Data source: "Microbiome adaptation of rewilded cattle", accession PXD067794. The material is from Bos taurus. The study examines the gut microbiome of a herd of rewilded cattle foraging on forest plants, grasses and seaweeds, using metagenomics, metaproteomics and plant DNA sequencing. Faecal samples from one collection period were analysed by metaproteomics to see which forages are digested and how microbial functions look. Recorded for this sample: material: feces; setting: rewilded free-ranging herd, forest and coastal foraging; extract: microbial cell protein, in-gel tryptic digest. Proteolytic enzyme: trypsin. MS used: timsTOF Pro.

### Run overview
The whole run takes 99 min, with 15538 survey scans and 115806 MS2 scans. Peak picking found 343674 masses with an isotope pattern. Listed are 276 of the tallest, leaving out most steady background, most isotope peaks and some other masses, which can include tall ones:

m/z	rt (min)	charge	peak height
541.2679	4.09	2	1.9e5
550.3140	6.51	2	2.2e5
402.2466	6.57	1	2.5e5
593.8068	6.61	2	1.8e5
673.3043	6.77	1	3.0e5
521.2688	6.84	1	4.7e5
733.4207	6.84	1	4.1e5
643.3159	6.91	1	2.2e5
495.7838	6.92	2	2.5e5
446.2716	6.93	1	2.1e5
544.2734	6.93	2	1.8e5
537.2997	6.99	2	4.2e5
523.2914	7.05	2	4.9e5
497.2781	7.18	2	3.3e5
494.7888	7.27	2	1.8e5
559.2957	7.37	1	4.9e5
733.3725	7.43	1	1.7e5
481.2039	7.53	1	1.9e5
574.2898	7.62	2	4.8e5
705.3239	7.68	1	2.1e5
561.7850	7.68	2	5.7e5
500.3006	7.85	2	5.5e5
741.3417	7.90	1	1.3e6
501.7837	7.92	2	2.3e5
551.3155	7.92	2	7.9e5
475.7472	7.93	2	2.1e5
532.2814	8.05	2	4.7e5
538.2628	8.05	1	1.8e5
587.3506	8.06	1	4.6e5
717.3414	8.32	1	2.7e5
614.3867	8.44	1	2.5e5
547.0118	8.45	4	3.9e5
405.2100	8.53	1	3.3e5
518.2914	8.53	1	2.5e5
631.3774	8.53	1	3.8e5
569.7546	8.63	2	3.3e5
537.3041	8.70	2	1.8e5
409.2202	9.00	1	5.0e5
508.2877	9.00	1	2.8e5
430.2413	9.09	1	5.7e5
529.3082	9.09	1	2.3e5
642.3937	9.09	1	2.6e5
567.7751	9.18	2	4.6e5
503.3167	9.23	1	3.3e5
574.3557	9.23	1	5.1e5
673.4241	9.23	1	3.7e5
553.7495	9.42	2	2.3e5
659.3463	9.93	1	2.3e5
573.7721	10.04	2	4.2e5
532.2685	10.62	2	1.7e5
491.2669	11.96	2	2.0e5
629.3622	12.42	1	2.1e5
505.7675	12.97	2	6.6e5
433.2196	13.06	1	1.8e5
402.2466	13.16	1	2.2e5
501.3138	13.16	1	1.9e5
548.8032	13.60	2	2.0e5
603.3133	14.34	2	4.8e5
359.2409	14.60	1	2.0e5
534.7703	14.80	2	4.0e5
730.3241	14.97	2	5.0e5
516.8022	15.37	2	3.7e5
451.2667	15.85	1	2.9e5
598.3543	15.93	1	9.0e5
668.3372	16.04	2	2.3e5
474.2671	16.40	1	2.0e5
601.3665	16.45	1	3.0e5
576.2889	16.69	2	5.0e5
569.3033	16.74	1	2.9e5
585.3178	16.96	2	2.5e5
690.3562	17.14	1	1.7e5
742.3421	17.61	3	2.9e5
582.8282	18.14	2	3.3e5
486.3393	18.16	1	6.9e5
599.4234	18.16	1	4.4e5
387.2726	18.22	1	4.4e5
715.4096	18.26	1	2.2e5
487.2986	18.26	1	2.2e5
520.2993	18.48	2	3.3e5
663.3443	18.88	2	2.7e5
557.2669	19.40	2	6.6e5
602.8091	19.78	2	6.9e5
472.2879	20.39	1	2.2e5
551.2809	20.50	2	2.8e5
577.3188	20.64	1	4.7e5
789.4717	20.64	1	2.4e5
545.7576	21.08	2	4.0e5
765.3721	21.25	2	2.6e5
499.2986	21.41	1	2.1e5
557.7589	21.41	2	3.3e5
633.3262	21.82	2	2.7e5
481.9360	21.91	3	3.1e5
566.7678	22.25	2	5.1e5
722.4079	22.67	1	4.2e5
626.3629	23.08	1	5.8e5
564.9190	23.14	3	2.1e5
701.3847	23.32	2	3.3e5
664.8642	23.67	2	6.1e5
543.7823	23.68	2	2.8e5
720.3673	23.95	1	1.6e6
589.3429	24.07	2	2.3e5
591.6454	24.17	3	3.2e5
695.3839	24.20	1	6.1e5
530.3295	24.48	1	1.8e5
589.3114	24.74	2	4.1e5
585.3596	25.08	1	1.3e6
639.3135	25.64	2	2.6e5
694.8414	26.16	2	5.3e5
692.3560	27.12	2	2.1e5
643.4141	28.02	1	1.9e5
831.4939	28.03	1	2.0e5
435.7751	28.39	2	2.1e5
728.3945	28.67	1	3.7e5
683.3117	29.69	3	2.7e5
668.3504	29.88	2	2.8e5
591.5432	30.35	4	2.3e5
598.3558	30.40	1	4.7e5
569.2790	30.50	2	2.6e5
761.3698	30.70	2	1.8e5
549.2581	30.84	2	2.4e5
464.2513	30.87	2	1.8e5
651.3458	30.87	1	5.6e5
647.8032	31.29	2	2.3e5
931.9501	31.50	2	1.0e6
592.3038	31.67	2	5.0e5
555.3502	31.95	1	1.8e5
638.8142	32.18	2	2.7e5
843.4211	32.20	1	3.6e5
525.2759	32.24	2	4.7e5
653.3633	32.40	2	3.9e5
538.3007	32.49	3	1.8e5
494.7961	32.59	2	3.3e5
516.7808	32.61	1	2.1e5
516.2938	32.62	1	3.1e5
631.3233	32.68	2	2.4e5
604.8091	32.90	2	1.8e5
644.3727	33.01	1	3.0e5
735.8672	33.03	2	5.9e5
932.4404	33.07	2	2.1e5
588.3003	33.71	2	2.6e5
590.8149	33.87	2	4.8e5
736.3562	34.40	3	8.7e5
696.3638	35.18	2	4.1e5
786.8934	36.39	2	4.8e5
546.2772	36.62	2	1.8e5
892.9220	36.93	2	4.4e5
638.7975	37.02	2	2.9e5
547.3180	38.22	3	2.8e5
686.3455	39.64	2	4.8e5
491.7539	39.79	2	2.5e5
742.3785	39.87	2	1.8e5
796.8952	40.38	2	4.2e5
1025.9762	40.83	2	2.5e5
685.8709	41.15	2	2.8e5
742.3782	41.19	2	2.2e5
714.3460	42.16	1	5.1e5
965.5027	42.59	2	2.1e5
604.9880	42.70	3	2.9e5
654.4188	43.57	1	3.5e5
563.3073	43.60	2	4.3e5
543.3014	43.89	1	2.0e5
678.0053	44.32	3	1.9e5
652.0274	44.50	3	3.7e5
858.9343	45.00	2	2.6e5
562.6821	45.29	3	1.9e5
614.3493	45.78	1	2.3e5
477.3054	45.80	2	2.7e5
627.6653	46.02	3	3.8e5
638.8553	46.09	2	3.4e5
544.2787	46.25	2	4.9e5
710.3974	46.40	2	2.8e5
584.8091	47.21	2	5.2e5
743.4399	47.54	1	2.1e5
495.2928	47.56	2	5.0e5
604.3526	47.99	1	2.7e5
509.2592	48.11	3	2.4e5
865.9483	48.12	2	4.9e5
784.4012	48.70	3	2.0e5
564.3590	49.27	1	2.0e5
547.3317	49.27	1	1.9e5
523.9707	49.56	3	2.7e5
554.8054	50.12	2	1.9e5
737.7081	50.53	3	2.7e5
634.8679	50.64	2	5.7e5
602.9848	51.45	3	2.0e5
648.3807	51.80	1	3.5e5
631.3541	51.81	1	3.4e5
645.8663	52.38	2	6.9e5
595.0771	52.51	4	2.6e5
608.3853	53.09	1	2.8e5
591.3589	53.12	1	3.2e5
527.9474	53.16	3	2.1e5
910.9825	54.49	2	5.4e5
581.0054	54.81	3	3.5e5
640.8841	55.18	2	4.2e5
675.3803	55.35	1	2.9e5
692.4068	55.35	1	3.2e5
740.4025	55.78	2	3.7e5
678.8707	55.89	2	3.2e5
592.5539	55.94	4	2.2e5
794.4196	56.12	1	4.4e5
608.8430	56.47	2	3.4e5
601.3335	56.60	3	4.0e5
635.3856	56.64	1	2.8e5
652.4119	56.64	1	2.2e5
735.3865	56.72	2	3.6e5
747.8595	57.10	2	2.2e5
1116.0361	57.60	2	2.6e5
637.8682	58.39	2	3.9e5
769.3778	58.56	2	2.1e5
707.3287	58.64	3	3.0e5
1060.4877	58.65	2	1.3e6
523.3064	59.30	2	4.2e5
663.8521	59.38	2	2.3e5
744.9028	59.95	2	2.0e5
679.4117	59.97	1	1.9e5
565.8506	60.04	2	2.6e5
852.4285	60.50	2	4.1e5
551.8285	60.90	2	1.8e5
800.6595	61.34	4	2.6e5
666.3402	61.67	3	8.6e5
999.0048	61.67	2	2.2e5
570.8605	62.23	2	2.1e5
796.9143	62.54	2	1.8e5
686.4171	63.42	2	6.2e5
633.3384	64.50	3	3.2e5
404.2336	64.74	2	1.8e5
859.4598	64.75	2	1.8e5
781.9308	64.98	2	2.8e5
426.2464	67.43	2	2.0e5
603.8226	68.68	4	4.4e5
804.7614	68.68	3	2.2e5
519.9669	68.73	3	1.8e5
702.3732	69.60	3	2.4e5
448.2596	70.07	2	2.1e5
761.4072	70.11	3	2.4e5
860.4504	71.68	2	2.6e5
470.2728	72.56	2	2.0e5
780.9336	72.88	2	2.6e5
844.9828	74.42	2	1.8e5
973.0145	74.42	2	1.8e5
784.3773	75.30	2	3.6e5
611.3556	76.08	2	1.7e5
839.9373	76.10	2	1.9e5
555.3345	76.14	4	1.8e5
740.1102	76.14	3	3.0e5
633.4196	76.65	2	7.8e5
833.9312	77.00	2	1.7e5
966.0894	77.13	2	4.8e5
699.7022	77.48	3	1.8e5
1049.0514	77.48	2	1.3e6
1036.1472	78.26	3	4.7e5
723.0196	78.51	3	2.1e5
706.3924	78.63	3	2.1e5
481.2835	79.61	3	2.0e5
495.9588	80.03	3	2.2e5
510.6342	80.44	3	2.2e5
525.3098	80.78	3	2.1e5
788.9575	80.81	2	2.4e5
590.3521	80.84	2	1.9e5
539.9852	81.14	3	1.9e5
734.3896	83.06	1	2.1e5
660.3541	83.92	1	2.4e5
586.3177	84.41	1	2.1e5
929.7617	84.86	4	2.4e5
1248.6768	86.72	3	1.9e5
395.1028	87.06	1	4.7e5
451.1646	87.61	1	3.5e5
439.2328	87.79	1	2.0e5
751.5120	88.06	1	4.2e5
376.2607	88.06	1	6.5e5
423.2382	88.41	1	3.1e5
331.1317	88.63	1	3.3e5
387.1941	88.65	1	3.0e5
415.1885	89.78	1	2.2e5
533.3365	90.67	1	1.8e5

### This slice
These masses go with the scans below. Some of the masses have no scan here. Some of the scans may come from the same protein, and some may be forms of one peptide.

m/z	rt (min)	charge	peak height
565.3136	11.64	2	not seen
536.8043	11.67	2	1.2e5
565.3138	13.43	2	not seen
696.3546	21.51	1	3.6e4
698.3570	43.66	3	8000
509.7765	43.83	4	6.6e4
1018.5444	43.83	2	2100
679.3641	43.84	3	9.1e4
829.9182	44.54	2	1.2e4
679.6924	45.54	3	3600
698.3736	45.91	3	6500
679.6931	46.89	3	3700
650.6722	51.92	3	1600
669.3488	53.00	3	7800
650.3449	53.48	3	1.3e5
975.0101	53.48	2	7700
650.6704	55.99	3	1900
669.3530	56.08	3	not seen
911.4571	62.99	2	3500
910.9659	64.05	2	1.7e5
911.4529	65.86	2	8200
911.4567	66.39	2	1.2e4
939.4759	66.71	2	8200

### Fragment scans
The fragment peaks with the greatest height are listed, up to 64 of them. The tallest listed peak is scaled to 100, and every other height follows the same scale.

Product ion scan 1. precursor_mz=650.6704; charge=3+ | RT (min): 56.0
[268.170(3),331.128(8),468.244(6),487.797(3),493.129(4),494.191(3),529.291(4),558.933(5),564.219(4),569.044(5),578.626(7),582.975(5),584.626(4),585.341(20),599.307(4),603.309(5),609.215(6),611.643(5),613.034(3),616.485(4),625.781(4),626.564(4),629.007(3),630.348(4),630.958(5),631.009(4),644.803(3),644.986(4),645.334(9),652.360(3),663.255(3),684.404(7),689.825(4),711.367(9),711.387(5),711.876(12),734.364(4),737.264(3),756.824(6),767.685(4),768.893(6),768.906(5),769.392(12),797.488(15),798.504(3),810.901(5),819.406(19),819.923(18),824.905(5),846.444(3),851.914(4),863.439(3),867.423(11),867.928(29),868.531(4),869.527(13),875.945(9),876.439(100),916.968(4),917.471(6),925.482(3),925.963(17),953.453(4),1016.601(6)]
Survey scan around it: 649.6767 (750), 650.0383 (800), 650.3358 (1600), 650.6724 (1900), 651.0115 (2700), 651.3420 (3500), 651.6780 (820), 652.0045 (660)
Possible identities:
  VVNTDYN[Deamidated]QFAIVYFKK, possible, 50%
  VVNTDYNQ[Deamidated]FAIVYFKK, possible, 45%
The fragments leave the site open.
From: Lipocalin 2 (LCN2, E1B6Z6)
Identified fragments for the first candidate: 584.626 is y14+++; 585.341 is y4+; 644.986 is prec-NH3+++; 684.404 is y5+; 711.367 is y11++; 768.893 is y12++; 797.488 is y6+; 810.901 is y13-NH3++; 819.406 is y13++; 867.423 is y14-H2O++; 867.928 is y14-NH3++; 868.531 is y7+; 876.439 is y14++; 916.968 is y15-H2O++; 917.471 is y15-NH3++; 925.963 is y15++

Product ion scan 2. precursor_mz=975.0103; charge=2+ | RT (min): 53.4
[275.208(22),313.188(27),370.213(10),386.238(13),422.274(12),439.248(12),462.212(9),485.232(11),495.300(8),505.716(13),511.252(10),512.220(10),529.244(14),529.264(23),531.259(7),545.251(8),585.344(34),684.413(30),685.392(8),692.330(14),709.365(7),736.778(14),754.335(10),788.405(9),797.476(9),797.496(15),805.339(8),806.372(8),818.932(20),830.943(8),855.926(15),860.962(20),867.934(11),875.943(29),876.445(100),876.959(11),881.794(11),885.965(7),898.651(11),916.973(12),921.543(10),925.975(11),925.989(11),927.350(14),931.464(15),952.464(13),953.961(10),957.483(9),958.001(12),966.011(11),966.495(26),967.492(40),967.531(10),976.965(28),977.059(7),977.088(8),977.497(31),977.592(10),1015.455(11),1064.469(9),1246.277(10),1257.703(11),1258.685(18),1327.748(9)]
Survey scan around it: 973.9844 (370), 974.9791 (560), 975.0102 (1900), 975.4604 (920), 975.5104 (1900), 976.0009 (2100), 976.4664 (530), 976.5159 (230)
Possible identities:
  VVNTDYNQFAIVYFKK, confident, 99%
From: Lipocalin 2 (LCN2, E1B6Z6)
Identified fragments: 275.208 is y2+; 313.188 is b3+; 422.274 is y3+; 511.252 is b5-H2O+; 529.264 is b5+; 585.344 is y4+; 684.413 is y5+; 692.330 is b6+; 797.496 is y6+; 806.372 is b7+; 818.932 is y13++; 875.943 is y14++; 916.973 is y15-NH3++; 966.011 is prec-H2O++; 966.495 is prec-NH3++; 1064.469 is b9-NH3+; 1257.703 is y10+

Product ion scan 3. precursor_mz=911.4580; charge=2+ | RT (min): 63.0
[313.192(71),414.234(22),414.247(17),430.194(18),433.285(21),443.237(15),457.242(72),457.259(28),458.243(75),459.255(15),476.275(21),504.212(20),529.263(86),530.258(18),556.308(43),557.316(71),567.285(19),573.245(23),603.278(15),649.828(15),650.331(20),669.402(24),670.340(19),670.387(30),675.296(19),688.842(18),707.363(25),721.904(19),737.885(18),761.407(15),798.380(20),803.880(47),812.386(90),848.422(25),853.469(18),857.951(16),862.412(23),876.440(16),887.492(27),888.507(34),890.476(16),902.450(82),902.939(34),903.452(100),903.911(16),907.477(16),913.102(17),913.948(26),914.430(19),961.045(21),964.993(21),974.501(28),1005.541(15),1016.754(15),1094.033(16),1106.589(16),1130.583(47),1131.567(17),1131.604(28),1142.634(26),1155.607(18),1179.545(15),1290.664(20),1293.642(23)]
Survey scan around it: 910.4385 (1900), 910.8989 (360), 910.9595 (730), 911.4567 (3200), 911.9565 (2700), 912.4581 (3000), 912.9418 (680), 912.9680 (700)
Relative to scan 2, the neutral mass is about 127.10 Da lighter. The peaks in common include scan 2's b3+ and b5+. Moved by the same mass, divided by the ion's charge: scan 2's y10+ to 1130.583 (y9+ here), y14++ to 812.386 (y13++ here).
Possible identities:
  VVNTDYNQ[Deamidated]FAIVYFK, likely, 65%
  VVNTDYN[Deamidated]QFAIVYFK, unlikely, 35%
The fragments leave the site open.
From: Lipocalin 2 (LCN2, E1B6Z6)
Identified fragments for the first candidate: 313.192 is b3+; 414.234 is b4+; 430.194 is internal VNTD; 457.242 is y3+; 529.263 is b5+; 556.308 is y4+; 669.402 is y5+; 675.296 is b6-NH3+; 803.880 is y13-NH3++; 812.386 is y13++; 887.492 is y7+; 902.450 is prec-H2O++; 902.939 is prec-NH3++; 1130.583 is y9+; 1293.642 is y10+

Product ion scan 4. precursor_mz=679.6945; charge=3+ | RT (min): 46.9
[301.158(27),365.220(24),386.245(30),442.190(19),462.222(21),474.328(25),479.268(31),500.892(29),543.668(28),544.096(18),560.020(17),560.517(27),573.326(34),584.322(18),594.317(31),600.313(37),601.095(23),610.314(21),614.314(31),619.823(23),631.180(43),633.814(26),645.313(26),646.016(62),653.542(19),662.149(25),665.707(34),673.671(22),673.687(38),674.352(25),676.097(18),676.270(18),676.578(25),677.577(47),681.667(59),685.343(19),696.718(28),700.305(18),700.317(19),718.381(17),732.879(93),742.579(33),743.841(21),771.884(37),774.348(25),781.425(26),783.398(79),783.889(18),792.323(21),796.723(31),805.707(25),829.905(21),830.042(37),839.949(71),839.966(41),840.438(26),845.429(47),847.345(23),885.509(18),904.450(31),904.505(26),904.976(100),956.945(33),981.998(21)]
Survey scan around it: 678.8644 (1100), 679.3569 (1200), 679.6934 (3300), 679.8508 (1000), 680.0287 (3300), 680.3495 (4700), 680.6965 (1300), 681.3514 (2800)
Possible identities:
  TKELTPEVREN[Deamidated]FINFAK, possible, 40%
  TKELTPEVRENFIN[Deamidated]FAK, unlikely, 25%
The fragments leave the site open.
From: Lipocalin 2 (LCN2, E1B6Z6), if the peptide is right
Identified fragments for the first candidate: 365.220 is y3+; 479.268 is y4+; 573.326 is b5+; 619.823 is y10++; 646.016 is y16+++; 673.687 is prec-H2O+++; 732.879 is y12++; 783.398 is y13++; 839.949 is y14++; 904.450 is y15++

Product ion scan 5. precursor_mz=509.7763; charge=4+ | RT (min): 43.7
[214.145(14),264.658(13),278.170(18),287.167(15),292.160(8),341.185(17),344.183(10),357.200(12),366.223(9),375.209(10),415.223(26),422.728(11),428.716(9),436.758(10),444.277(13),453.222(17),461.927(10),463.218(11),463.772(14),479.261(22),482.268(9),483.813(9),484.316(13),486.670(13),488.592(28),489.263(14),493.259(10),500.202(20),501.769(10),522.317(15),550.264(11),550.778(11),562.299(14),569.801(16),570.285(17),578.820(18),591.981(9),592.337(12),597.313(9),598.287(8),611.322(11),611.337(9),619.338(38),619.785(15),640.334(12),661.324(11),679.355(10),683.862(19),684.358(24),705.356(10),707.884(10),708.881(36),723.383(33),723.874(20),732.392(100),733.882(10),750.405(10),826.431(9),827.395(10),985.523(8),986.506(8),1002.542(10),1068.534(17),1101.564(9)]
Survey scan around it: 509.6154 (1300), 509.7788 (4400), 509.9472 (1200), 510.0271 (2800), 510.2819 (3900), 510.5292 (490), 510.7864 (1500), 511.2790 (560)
Possible identities:
  TKELTPEVRENFINFAK, probable, 90%
From: Lipocalin 2 (LCN2, E1B6Z6)
Identified fragments: 287.167 is b5++; 341.185 is b3-H2O+; 344.183 is internal ELT; 479.261 is y4+; 488.592 is y12+++; 569.801 is y9++; 592.337 is y5+; 619.338 is y10++; 640.334 is b11-H2O++; 683.862 is y11++; 684.358 is y11++ isotope; 723.383 is y12-H2O++; 723.874 is y12-NH3++; 732.392 is y12++

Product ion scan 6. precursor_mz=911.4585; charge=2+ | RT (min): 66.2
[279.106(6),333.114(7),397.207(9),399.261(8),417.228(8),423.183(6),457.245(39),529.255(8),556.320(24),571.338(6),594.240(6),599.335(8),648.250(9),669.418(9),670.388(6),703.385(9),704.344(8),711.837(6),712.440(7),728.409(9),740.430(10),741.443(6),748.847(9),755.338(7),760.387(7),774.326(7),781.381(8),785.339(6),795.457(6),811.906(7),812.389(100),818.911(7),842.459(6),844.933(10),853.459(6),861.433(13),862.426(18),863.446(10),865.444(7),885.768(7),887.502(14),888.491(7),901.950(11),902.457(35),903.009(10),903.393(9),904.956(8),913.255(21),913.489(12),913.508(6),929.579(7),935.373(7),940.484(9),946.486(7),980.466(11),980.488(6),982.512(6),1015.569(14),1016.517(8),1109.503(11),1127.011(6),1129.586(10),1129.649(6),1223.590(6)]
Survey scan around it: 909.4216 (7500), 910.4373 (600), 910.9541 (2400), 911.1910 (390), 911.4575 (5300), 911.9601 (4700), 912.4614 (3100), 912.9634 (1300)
Possible identities:
  VVN[Deamidated]TDYNQFAIVYFK, possible, 60%
  VVNTDYN[Deamidated]QFAIVYFK, unlikely, 20%
  VVNTDYNQFAIVYFK isolated at M+1, unlikely, 5%
From: Lipocalin 2 (LCN2, E1B6Z6)
Identified fragments for the first candidate: 397.207 is b4-H2O+; 457.245 is y3+; 556.320 is y4+; 704.344 is y11++; 740.430 is y6+; 812.389 is y13++; 887.502 is y7+; 902.457 is prec-H2O++; 1015.569 is y8+; 1129.586 is y9+

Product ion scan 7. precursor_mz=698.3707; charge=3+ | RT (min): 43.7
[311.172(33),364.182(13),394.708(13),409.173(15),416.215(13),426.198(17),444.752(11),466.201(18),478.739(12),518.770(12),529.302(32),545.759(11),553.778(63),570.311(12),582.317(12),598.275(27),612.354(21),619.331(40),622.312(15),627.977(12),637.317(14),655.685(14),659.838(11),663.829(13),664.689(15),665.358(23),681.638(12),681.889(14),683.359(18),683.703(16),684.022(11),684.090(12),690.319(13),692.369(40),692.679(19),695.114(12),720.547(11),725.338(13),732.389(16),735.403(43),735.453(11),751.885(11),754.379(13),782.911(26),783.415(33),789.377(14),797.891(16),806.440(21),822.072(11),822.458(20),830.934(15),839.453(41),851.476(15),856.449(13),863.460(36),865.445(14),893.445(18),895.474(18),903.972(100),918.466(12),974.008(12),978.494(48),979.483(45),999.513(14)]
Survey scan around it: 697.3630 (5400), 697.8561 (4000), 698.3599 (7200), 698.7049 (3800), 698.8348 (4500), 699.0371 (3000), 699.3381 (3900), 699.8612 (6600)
Possible identities:
  [Carbamidomethyl]-TKELTPEVRENFINFAK, unlikely, 20%
  TK[Carbamidomethyl]ELTPEVRENFINFAK, unlikely, 15%
The fragments leave the site open.
From: Lipocalin 2 (LCN2, E1B6Z6), if the peptide is right
Identified fragments for the first candidate: 416.215 is b3+; 529.302 is b4+; 619.331 is y10++; 692.369 is prec-H2O+++; 732.389 is y12++; 782.911 is y13++; 783.415 is y13++ isotope; 830.934 is y14-NH3++; 839.453 is y14++; 856.449 is b7+; 895.474 is y15-NH3++; 903.972 is y15++; 974.008 is b16++

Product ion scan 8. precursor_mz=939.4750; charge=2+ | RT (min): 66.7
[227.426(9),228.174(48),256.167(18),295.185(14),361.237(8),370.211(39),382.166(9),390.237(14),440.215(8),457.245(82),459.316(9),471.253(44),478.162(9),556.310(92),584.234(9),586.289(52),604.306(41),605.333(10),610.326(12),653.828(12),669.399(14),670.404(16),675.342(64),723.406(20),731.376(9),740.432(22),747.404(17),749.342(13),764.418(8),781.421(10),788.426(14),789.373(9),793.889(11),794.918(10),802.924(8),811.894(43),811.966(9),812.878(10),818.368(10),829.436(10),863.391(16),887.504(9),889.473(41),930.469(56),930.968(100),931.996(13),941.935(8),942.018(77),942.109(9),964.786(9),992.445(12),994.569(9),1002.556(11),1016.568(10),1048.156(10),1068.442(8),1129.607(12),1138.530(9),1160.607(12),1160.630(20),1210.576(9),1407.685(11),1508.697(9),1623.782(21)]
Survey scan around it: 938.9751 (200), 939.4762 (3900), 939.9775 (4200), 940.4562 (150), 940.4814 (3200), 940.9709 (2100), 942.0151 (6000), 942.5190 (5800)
Possible identities:
  [Carbamidomethyl]-VVNTDYNQFAIVYFK, likely, 75%
From: Lipocalin 2 (LCN2, E1B6Z6), if the peptide is right
Identified fragments: 228.174 is a2+; 256.167 is b2+; 370.211 is b3+; 440.215 is y3-NH3+; 457.245 is y3+; 471.253 is b4+; 556.310 is y4+; 586.289 is b5+; 669.399 is y5+; 723.406 is y6-NH3+; 740.432 is y6+; 749.342 is b6+; 811.894 is y13++; 863.391 is b7+; 887.504 is y7+; 930.469 is prec-H2O++; 930.968 is prec-NH3++; 1129.607 is y9+; 1138.530 is b9+; 1407.685 is y11+

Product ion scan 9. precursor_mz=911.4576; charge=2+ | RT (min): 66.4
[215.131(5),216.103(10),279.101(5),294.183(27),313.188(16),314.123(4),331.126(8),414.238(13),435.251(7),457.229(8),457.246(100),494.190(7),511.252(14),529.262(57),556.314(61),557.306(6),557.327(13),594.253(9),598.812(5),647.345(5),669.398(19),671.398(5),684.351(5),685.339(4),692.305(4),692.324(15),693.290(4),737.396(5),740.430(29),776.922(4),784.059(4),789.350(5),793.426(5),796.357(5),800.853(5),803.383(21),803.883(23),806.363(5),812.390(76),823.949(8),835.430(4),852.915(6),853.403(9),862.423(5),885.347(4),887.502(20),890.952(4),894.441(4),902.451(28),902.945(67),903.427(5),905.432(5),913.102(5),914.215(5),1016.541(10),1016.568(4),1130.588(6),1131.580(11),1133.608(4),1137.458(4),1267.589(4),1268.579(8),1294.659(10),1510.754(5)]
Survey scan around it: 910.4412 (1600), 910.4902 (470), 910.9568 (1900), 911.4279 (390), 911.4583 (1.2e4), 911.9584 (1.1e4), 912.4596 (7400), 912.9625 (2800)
Compared with scan 2, this peptide measures about 127.11 Da lighter. Shared peaks include that scan's b3+, b5+, b6+ and b7+. Shifted by that mass, divided by the ion's charge: that scan's y10+ to 1130.588 (y9+ here), y14++ to 812.390 (y13++ here).
Possible identities:
  VVNTDYNQ[Deamidated]FAIVYFK, confident, 98%
From: Lipocalin 2 (LCN2, E1B6Z6)
Identified fragments: 294.183 is y2+; 313.188 is b3+; 331.126 is internal NTD; 414.238 is b4+; 457.246 is y3+; 494.190 is internal NTDY; 511.252 is b5-H2O+; 529.262 is b5+; 556.314 is y4+; 669.398 is y5+; 692.324 is b6+; 740.430 is y6+; 789.350 is b7-NH3+; 803.383 is y13-H2O++; 803.883 is y13-NH3++; 806.363 is b7+; 812.390 is y13++; 852.915 is y14-H2O++; 853.403 is y14-NH3++; 887.502 is y7+; 902.451 is prec-H2O++; 902.945 is prec-NH3++; 1016.541 is y8+; 1130.588 is y9+

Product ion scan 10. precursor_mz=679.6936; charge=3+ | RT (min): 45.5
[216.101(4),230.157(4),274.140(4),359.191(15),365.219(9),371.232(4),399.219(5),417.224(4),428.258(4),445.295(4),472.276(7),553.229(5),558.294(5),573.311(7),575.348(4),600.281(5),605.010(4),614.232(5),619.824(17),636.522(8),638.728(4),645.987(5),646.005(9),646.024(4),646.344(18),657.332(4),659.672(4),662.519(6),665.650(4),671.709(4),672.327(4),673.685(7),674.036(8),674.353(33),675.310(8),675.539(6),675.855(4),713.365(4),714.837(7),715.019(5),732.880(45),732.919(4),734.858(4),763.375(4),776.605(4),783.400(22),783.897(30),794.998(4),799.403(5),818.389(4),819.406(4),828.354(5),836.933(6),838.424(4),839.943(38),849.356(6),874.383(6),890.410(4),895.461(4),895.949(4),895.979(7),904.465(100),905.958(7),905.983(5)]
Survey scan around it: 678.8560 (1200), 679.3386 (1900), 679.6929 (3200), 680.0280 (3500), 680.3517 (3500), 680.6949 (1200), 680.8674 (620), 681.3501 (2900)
Possible identities:
  TKELTPEVRENFIN[Deamidated]FAK, likely, 70%
  TKELTPEVREN[Deamidated]FINFAK, unlikely, 15%
The fragments leave the site open.
From: Lipocalin 2 (LCN2, E1B6Z6)
Identified fragments for the first candidate: 359.191 is b3+; 365.219 is y3+; 371.232 is internal KEL; 472.276 is b4+; 619.824 is y10++; 673.685 is prec-H2O+++; 732.880 is y12++; 783.400 is y13++; 783.897 is y13++ isotope; 836.933 is b14++; 839.943 is y14++; 895.461 is y15-H2O++; 895.949 is y15-NH3++; 904.465 is y15++

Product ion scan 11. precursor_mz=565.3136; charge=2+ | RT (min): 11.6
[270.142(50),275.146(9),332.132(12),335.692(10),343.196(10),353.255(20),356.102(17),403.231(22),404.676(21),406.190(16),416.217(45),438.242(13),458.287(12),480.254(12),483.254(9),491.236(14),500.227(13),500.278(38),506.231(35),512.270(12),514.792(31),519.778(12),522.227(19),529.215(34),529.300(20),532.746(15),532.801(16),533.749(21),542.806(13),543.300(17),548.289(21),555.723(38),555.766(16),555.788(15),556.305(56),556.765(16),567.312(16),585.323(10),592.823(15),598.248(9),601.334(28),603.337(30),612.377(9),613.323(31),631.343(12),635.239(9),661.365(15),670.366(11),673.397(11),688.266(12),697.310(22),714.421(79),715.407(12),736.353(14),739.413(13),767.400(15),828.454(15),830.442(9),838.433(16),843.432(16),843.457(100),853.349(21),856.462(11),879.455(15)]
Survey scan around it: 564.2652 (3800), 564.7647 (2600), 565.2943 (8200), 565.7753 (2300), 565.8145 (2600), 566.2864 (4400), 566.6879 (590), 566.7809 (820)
Possible identities:
  [Carbamidomethyl]-TKELTPEVR, possible, 50%
  TK[Carbamidomethyl]ELTPEVR, unlikely, 20%
The fragments leave the site open.
From: Lipocalin 2 (LCN2, E1B6Z6), if the peptide is right
Identified fragments for the first candidate: 270.142 is b2-NH3+; 403.231 is y3+; 416.217 is b3+; 483.254 is y4-NH3+; 500.278 is y4+; 512.270 is b4-NH3+; 529.300 is b4+; 556.305 is prec-H2O++; 601.334 is y5+; 613.323 is b5-NH3+; 714.421 is y6+; 838.433 is b7-H2O+; 843.457 is y7+

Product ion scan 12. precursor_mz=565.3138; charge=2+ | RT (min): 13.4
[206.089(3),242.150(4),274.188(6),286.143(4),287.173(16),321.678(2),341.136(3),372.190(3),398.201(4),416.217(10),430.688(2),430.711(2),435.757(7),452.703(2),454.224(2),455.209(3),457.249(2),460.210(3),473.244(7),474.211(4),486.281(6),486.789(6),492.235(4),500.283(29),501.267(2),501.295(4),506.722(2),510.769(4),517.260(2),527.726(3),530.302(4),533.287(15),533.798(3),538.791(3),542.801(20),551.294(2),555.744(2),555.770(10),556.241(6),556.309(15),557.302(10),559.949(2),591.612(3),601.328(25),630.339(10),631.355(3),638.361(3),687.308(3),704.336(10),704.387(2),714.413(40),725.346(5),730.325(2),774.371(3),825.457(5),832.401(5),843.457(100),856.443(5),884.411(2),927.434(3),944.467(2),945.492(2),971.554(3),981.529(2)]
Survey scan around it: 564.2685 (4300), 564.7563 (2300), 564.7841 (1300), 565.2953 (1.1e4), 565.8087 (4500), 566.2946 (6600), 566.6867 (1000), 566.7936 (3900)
Possible identities:
  [Carbamidomethyl]-TKELTPEVR, likely, 70%
From: Lipocalin 2 (LCN2, E1B6Z6), if the peptide is right
Identified fragments: 274.188 is y2+; 287.173 is b2+; 398.201 is b3-H2O+; 416.217 is b3+; 486.281 is y8++; 500.283 is y4+; 556.309 is prec-H2O++; 601.328 is y5+; 630.339 is b5+; 714.413 is y6+; 825.457 is y7-H2O+; 843.457 is y7+; 856.443 is b7+; 971.554 is y8+

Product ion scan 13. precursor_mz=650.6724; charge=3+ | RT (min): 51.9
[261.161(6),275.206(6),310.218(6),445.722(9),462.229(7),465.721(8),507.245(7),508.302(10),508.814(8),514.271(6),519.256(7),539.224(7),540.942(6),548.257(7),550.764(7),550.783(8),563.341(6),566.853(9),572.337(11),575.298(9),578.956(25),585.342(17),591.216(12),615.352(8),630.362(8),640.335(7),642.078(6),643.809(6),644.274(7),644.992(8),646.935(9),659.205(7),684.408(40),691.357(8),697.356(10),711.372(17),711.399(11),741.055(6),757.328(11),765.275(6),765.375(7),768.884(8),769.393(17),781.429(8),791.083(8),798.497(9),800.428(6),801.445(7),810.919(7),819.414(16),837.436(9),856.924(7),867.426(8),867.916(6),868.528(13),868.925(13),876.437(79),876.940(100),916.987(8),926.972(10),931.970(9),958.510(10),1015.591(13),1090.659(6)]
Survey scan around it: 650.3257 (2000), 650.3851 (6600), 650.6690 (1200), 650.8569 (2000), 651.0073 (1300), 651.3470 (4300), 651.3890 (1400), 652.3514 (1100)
Against scan 2, this peptide measures about 0.99 Da heavier. Recurring here: scan 2's y2+, y4+ and y5+. Moved by the same mass, divided by the ion's charge: scan 2's y13++ to 819.414, y14++ to 876.437.
Possible identities:
  VVNTDYN[Deamidated]QFAIVYFKK, likely, 65%
  VVNTDYNQ[Deamidated]FAIVYFKK, unlikely, 30%
The fragments leave the site open.
From: Lipocalin 2 (LCN2, E1B6Z6)
Identified fragments for the first candidate: 275.206 is y2+; 508.302 is y8++; 572.337 is y9++; 585.342 is y4+; 644.992 is prec-NH3+++; 684.408 is y5+; 711.372 is y11++; 768.884 is y12++; 819.414 is y13++; 867.426 is y14-H2O++; 867.916 is y14-NH3++; 868.528 is y7+; 876.437 is y14++; 876.940 is y14++ isotope; 1015.591 is y8+

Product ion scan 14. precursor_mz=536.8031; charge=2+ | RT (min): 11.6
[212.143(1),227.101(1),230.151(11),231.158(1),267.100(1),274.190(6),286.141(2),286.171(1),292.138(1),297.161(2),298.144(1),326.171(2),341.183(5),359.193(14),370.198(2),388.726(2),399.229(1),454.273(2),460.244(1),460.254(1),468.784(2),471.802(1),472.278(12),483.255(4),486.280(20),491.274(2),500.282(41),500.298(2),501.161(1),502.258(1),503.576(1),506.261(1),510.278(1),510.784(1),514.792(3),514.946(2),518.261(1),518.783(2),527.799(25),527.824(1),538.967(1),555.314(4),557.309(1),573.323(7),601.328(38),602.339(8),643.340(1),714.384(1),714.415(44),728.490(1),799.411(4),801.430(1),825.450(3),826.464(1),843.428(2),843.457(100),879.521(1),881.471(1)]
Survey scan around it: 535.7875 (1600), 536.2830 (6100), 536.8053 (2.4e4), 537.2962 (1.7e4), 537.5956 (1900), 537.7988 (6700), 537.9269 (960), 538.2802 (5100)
Possible identities:
  TKELTPEVR, confident, 99%
From: Lipocalin 2 (LCN2, E1B6Z6)
Identified fragments: 212.143 is b2-H2O+; 227.101 is internal PE; 230.151 is b2+; 274.190 is y2+; 326.171 is internal PEV; 341.183 is b3-H2O+; 359.193 is b3+; 454.273 is b4-H2O+; 472.278 is b4+; 483.255 is y4-NH3+; 486.280 is y8++; 500.282 is y4+; 527.799 is prec-H2O++; 555.314 is b5-H2O+; 573.323 is b5+; 601.328 is y5+; 714.415 is y6+; 799.411 is b7+; 825.450 is y7-H2O+; 843.457 is y7+; 881.471 is b8-NH3+

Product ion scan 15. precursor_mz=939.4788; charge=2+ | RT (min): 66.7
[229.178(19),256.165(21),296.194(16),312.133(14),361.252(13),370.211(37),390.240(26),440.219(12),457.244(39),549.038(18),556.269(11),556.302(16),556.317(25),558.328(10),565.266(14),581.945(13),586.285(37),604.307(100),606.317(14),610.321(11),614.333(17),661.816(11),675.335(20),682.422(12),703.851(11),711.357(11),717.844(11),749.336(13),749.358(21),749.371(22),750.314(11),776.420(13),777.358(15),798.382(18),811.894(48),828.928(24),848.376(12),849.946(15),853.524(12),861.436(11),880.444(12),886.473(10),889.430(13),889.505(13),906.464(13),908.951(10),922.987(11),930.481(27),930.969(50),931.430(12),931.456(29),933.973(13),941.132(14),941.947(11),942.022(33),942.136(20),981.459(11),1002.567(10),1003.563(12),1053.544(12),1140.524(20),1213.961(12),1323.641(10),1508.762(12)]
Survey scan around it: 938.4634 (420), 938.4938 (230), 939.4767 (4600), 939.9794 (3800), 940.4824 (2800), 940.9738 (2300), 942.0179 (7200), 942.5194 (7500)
Possible identities:
  [Carbamidomethyl]-VVNTDYNQFAIVYFK, probable, 90%
From: Lipocalin 2 (LCN2, E1B6Z6)
Identified fragments: 256.165 is b2+; 370.211 is b3+; 440.219 is y3-NH3+; 457.244 is y3+; 556.317 is y4+; 586.285 is b5+; 749.336 is b6+; 811.894 is y13++; 861.436 is y14++; 930.481 is prec-H2O++; 930.969 is prec-NH3++; 1508.762 is y12+

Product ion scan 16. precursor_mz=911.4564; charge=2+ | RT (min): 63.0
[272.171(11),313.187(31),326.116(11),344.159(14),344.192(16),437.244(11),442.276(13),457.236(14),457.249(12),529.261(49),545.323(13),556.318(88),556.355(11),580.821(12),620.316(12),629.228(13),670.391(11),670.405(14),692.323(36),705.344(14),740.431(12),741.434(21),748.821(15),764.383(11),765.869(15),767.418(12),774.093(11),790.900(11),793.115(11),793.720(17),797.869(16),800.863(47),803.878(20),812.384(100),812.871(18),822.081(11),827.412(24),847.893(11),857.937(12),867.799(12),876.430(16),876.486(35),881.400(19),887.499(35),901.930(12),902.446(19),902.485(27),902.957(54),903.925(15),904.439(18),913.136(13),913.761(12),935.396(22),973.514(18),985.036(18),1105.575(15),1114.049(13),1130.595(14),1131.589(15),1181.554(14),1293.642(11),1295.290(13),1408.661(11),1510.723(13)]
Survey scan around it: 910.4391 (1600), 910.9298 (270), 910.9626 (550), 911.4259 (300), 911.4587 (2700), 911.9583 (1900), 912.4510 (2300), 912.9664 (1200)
Same precursor as scan 9, but 3 min earlier. The peaks in common include scan 9's b5+, b6+, y3+, y4+, y6+, y7+, y9+ and y13++.
Possible identities:
  VVNTDYNQ[Deamidated]FAIVYFK, likely, 75%
  VVNTDYN[Deamidated]QFAIVYFK, unlikely, 25%
The fragments leave the site open.
From: Lipocalin 2 (LCN2, E1B6Z6)
Identified fragments for the first candidate: 313.187 is b3+; 457.249 is y3+; 529.261 is b5+; 556.318 is y4+; 692.323 is b6+; 740.431 is y6+; 803.878 is y13-NH3++; 812.384 is y13++; 887.499 is y7+; 902.446 is prec-H2O++; 902.957 is prec-NH3++; 935.396 is b8+; 1130.595 is y9+; 1293.642 is y10+; 1408.661 is y11+; 1510.723 is b13-H2O+

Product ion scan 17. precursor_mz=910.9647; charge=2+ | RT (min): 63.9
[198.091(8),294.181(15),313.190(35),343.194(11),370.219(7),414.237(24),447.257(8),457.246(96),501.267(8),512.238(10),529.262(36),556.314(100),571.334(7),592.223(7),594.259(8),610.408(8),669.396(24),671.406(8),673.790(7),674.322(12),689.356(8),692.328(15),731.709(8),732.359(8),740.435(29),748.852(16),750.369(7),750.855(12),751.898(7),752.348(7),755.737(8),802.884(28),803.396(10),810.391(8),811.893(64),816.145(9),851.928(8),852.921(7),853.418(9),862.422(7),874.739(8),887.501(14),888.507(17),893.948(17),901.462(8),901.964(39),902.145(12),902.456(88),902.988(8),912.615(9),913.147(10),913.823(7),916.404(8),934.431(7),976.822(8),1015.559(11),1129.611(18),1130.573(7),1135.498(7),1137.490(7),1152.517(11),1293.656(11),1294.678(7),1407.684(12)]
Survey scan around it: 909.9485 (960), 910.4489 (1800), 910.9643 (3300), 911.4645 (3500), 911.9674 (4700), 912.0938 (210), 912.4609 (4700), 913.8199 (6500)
Relative to scan 9, this peptide measures about 0.99 Da lighter. Recurring here: that scan's b5+, b6+, y2+, y3+, y4+, y5+, y6+ and y7+. Moved by the same mass, divided by the ion's charge: scan 9's y8+ to 1015.559, y9+ to 1129.611, y13++ to 811.893.
Possible identities:
  VVNTDYNQFAIVYFK, confident, 99%
From: Lipocalin 2 (LCN2, E1B6Z6)
Identified fragments: 294.181 is y2+; 313.190 is b3+; 414.237 is b4+; 457.246 is y3+; 501.267 is a5+; 512.238 is b5-NH3+; 529.262 is b5+; 556.314 is y4+; 669.396 is y5+; 674.322 is b6-H2O+; 692.328 is b6+; 740.435 is y6+; 802.884 is y13-H2O++; 803.396 is y13-NH3++; 811.893 is y13++; 852.921 is y14-NH3++; 853.418 is y14-NH3++ isotope; 887.501 is y7+; 901.964 is prec-H2O++; 902.456 is prec-NH3++; 916.404 is b8-H2O+; 934.431 is b8+; 1015.559 is y8+; 1129.611 is y9+; 1135.498 is b10-NH3+; 1152.517 is b10+; 1407.684 is y11+

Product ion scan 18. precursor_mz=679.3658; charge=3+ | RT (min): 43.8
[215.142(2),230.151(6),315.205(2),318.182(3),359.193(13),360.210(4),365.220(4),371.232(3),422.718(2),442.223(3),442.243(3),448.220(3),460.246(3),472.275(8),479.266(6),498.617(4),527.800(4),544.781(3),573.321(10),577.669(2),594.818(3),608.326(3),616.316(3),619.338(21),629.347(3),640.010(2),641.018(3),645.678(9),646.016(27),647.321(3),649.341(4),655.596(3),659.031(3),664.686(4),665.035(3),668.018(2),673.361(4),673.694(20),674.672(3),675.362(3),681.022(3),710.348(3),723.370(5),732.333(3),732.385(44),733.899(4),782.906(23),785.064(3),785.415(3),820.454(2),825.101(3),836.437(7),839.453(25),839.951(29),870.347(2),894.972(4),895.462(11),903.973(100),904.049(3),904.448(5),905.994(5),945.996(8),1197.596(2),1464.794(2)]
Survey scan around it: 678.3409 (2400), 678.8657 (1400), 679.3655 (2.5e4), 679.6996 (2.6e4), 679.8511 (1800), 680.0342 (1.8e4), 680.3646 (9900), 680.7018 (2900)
Same neutral mass as scan 5, at another charge and at about the same time. The peaks in common include that scan's y4+, y10++ and y12++.
Possible identities:
  TKELTPEVRENFINFAK, confident, 99%
From: Lipocalin 2 (LCN2, E1B6Z6)
Identified fragments: 230.151 is b2+; 359.193 is b3+; 365.220 is y3+; 371.232 is internal KEL; 472.275 is b4+; 479.266 is y4+; 527.800 is b9++; 573.321 is b5+; 619.338 is y10++; 645.678 is y16+++; 649.341 is b11++; 673.361 is prec-H2O+++; 673.694 is prec-NH3+++; 723.370 is y12-H2O++; 732.385 is y12++; 782.906 is y13++; 836.437 is b14++; 839.453 is y14++; 839.951 is y14++ isotope; 894.972 is y15-H2O++; 895.462 is y15-NH3++; 903.973 is y15++

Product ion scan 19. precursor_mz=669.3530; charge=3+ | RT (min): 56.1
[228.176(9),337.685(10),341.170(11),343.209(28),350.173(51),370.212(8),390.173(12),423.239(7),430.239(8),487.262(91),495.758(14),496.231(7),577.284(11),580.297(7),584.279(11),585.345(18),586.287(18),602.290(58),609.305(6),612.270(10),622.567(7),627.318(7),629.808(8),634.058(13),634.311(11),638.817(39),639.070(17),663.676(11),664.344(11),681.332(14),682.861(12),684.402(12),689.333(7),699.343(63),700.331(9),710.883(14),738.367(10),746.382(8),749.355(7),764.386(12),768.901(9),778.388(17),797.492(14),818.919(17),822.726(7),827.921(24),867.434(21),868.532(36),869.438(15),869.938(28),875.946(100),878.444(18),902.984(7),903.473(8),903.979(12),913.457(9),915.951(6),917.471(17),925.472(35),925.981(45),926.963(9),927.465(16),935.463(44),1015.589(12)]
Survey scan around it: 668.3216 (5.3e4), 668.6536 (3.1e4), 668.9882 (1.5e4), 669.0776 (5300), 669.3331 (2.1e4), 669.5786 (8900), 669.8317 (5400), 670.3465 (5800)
Against scan 2, this peptide measures about 57.03 Da heavier. The peaks in common include that scan's y4+, y5+, y6+, y13++ and y14++. Shifted by that mass: scan 2's b3+ to 370.212, b5+ to 586.287, b6+ to 749.355.
Possible identities:
  [Carbamidomethyl]-VVNTDYNQFAIVYFKK, probable, 90%
From: Lipocalin 2 (LCN2, E1B6Z6)
Identified fragments: 370.212 is b3+; 585.345 is y4+; 586.287 is b5+; 663.676 is prec-NH3+++; 684.402 is y5+; 710.883 is y11++; 749.355 is b6+; 797.492 is y6+; 818.919 is y13++; 867.434 is y14-NH3++; 868.532 is y7+; 875.946 is y14++; 925.472 is y15++; 925.981 is y15++ isotope; 1015.589 is y8+

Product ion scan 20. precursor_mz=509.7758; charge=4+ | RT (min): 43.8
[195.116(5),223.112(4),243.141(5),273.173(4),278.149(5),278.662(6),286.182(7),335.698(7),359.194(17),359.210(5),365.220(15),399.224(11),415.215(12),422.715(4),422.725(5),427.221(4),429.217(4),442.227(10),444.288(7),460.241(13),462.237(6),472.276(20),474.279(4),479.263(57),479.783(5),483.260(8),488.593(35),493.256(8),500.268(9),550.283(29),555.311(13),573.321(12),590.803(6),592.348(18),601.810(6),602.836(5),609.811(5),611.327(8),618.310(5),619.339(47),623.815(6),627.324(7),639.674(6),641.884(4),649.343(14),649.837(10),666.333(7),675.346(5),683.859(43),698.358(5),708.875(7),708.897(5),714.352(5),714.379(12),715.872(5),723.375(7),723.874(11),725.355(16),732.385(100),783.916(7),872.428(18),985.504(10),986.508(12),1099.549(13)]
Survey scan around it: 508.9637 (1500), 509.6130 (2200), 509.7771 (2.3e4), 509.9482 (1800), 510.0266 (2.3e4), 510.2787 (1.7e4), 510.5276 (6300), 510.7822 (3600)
Same neutral mass as scan 18, at another charge and at about the same time. Recurring here: that scan's b3+, b4+, b5+, b11++, y3+, y4+, y10++ and y12++.
Possible identities:
  TKELTPEVRENFINFAK, confident, 99%
From: Lipocalin 2 (LCN2, E1B6Z6)
Identified fragments: 359.194 is b3+; 365.220 is y3+; 427.221 is internal TPEV; 462.237 is y4-NH3+; 472.276 is b4+; 479.263 is y4+; 488.593 is y12+++; 555.311 is b5-H2O+; 573.321 is b5+; 592.348 is y5+; 619.339 is y10++; 649.343 is b11++; 675.346 is y11-NH3++; 683.859 is y11++; 723.375 is y12-H2O++; 723.874 is y12-NH3++; 725.355 is internal PEVREN; 732.385 is y12++

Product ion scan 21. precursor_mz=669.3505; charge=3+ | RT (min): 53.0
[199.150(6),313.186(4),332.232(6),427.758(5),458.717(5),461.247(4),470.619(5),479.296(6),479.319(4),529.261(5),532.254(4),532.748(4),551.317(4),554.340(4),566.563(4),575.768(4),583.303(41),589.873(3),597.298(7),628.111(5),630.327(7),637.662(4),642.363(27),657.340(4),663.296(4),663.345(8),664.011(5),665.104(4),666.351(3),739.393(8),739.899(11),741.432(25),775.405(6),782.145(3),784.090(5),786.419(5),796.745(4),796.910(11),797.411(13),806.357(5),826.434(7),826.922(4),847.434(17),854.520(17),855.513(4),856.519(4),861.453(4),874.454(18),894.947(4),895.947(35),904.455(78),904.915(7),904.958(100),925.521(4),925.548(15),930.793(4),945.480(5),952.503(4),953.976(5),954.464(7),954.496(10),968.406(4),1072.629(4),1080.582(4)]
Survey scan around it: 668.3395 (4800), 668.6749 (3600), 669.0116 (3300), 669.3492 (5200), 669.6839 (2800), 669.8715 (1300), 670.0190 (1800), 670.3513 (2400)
Relative to scan 2, the neutral mass is about 57.02 Da heavier. Recurring here: that scan's b3+, b5+ and b7+. Moved by the same mass: that scan's y2+ to 332.232, y3+ to 479.296, y4+ to 642.363, y5+ to 741.432, y6+ to 854.520.
Possible identities:
  VVNTDYNQFAIVYFK[Carbamidomethyl]K, likely, 70%
  VVNTDYNQFAIVYFKK[Carbamidomethyl], unlikely, 5%
The fragments leave the site open.
From: Lipocalin 2 (LCN2, E1B6Z6), if the peptide is right
Identified fragments for the first candidate: 313.186 is b3+; 332.232 is y2+; 427.758 is y6++; 479.296 is y3+; 529.261 is b5+; 642.363 is y4+; 663.345 is prec-H2O+++; 739.393 is y11++; 739.899 is y11++ isotope; 741.432 is y5+; 796.910 is y12++; 797.411 is y12++ isotope; 806.357 is b7+; 847.434 is y13++; 854.520 is y6+; 895.947 is y14-NH3++; 904.455 is y14++; 904.958 is y14++ isotope; 925.548 is y7+; 945.480 is y15-NH3++; 953.976 is y15++; 1072.629 is y8+

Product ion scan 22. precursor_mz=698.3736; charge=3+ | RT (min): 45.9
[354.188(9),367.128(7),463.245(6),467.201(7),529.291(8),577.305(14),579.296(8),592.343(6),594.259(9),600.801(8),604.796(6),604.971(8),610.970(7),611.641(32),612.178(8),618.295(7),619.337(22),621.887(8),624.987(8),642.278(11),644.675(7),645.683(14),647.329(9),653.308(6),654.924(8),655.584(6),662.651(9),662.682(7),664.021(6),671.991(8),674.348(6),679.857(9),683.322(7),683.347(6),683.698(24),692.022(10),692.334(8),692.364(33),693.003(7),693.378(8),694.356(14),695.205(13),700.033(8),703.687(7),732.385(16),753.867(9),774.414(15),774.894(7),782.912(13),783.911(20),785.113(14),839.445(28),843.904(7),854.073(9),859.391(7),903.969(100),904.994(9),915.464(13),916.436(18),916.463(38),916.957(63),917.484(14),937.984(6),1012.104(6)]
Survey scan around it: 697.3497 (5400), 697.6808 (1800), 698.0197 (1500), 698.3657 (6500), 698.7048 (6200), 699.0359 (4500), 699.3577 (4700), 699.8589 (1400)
Possible identities:
  [Carbamidomethyl]-TKELTPEVRENFINFAK, unlikely, 20%
  TK[Carbamidomethyl]ELTPEVRENFINFAK, unlikely, 15%
The fragments leave the site open.
From: Lipocalin 2 (LCN2, E1B6Z6), if the peptide is right
Identified fragments for the first candidate: 529.291 is b4+; 592.343 is y5+; 619.337 is y10++; 645.683 is y16+++; 692.364 is prec-H2O+++; 732.385 is y12++; 782.912 is y13++; 839.445 is y14++; 903.969 is y15++

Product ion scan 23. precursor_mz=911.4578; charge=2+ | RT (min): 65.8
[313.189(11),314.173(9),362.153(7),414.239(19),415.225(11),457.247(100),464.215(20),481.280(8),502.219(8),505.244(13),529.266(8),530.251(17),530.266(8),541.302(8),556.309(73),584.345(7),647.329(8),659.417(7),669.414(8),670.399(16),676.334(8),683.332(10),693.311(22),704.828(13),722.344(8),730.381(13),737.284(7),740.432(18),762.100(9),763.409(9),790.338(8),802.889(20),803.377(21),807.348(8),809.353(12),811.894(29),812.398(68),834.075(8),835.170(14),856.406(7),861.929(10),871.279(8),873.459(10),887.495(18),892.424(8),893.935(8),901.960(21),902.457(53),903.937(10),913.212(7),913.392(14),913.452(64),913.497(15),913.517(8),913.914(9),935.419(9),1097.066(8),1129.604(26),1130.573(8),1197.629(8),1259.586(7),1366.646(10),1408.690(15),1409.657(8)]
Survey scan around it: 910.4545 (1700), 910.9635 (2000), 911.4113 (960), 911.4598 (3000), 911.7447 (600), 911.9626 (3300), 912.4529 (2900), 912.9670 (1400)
Possible identities:
  VVN[Deamidated]TDYNQFAIVYFK, unlikely, 25%
From: Lipocalin 2 (LCN2, E1B6Z6), if the peptide is right
Identified fragments: 314.173 is b3+; 415.225 is b4+; 457.247 is y3+; 530.251 is b5+; 556.309 is y4+; 693.311 is b6+; 740.432 is y6+; 790.338 is b7-NH3+; 803.377 is y13-H2O++; 807.348 is b7+; 812.398 is y13++; 861.929 is y14++; 887.495 is y7+; 902.457 is prec-H2O++; 935.419 is b8+; 1129.604 is y9+

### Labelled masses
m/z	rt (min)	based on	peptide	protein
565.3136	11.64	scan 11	[Carbamidomethyl]-TKELTPEVR (uncertain)	LCN2, if the peptide is right
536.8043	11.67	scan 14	TKELTPEVR	LCN2
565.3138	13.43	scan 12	[Carbamidomethyl]-TKELTPEVR (uncertain)	LCN2, if the peptide is right
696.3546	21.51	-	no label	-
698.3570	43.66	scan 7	[Carbamidomethyl]-TKELTPEVRENFINFAK (only a guess)	LCN2, if the peptide is right
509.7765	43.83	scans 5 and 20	TKELTPEVRENFINFAK	LCN2
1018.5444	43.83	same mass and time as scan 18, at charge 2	TKELTPEVRENFINFAK	LCN2
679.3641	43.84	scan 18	TKELTPEVRENFINFAK	LCN2
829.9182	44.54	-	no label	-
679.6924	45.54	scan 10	TKELTPEVRENFIN[Deamidated]FAK (site uncertain)	LCN2
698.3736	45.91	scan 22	[Carbamidomethyl]-TKELTPEVRENFINFAK (only a guess)	LCN2, if the peptide is right
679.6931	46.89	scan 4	TKELTPEVREN[Deamidated]FINFAK (only a guess)	LCN2, if the peptide is right
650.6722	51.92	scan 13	VVNTDYN[Deamidated]QFAIVYFKK (site uncertain)	LCN2
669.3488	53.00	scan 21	VVNTDYNQFAIVYFK[Carbamidomethyl]K (uncertain)	LCN2, if the peptide is right
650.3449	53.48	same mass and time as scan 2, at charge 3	VVNTDYNQFAIVYFKK	LCN2
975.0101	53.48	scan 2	VVNTDYNQFAIVYFKK	LCN2
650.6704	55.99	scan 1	VVNTDYN[Deamidated]QFAIVYFKK (site uncertain)	LCN2
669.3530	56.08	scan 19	[Carbamidomethyl]-VVNTDYNQFAIVYFKK	LCN2
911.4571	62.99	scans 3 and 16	VVNTDYNQ[Deamidated]FAIVYFK (site uncertain)	LCN2
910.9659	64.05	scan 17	VVNTDYNQFAIVYFK	LCN2
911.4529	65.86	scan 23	VVN[Deamidated]TDYNQFAIVYFK (only a guess)	LCN2, if the peptide is right
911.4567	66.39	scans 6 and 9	VVNTDYNQ[Deamidated]FAIVYFK	LCN2
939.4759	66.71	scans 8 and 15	[Carbamidomethyl]-VVNTDYNQFAIVYFK	LCN2

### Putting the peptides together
- Scans 1, 2, 3, 5, 6, 9, 10, 13, 14, 15, 16, 17, 18, 19 and 20: 4 peptides of Lipocalin 2 (LCN2, E1B6Z6). These scans cover residues 147-162 and 178-194 of its 216 residues. Scans 4, 7, 8, 11, 12, 21, 22 and 23 may belong here too.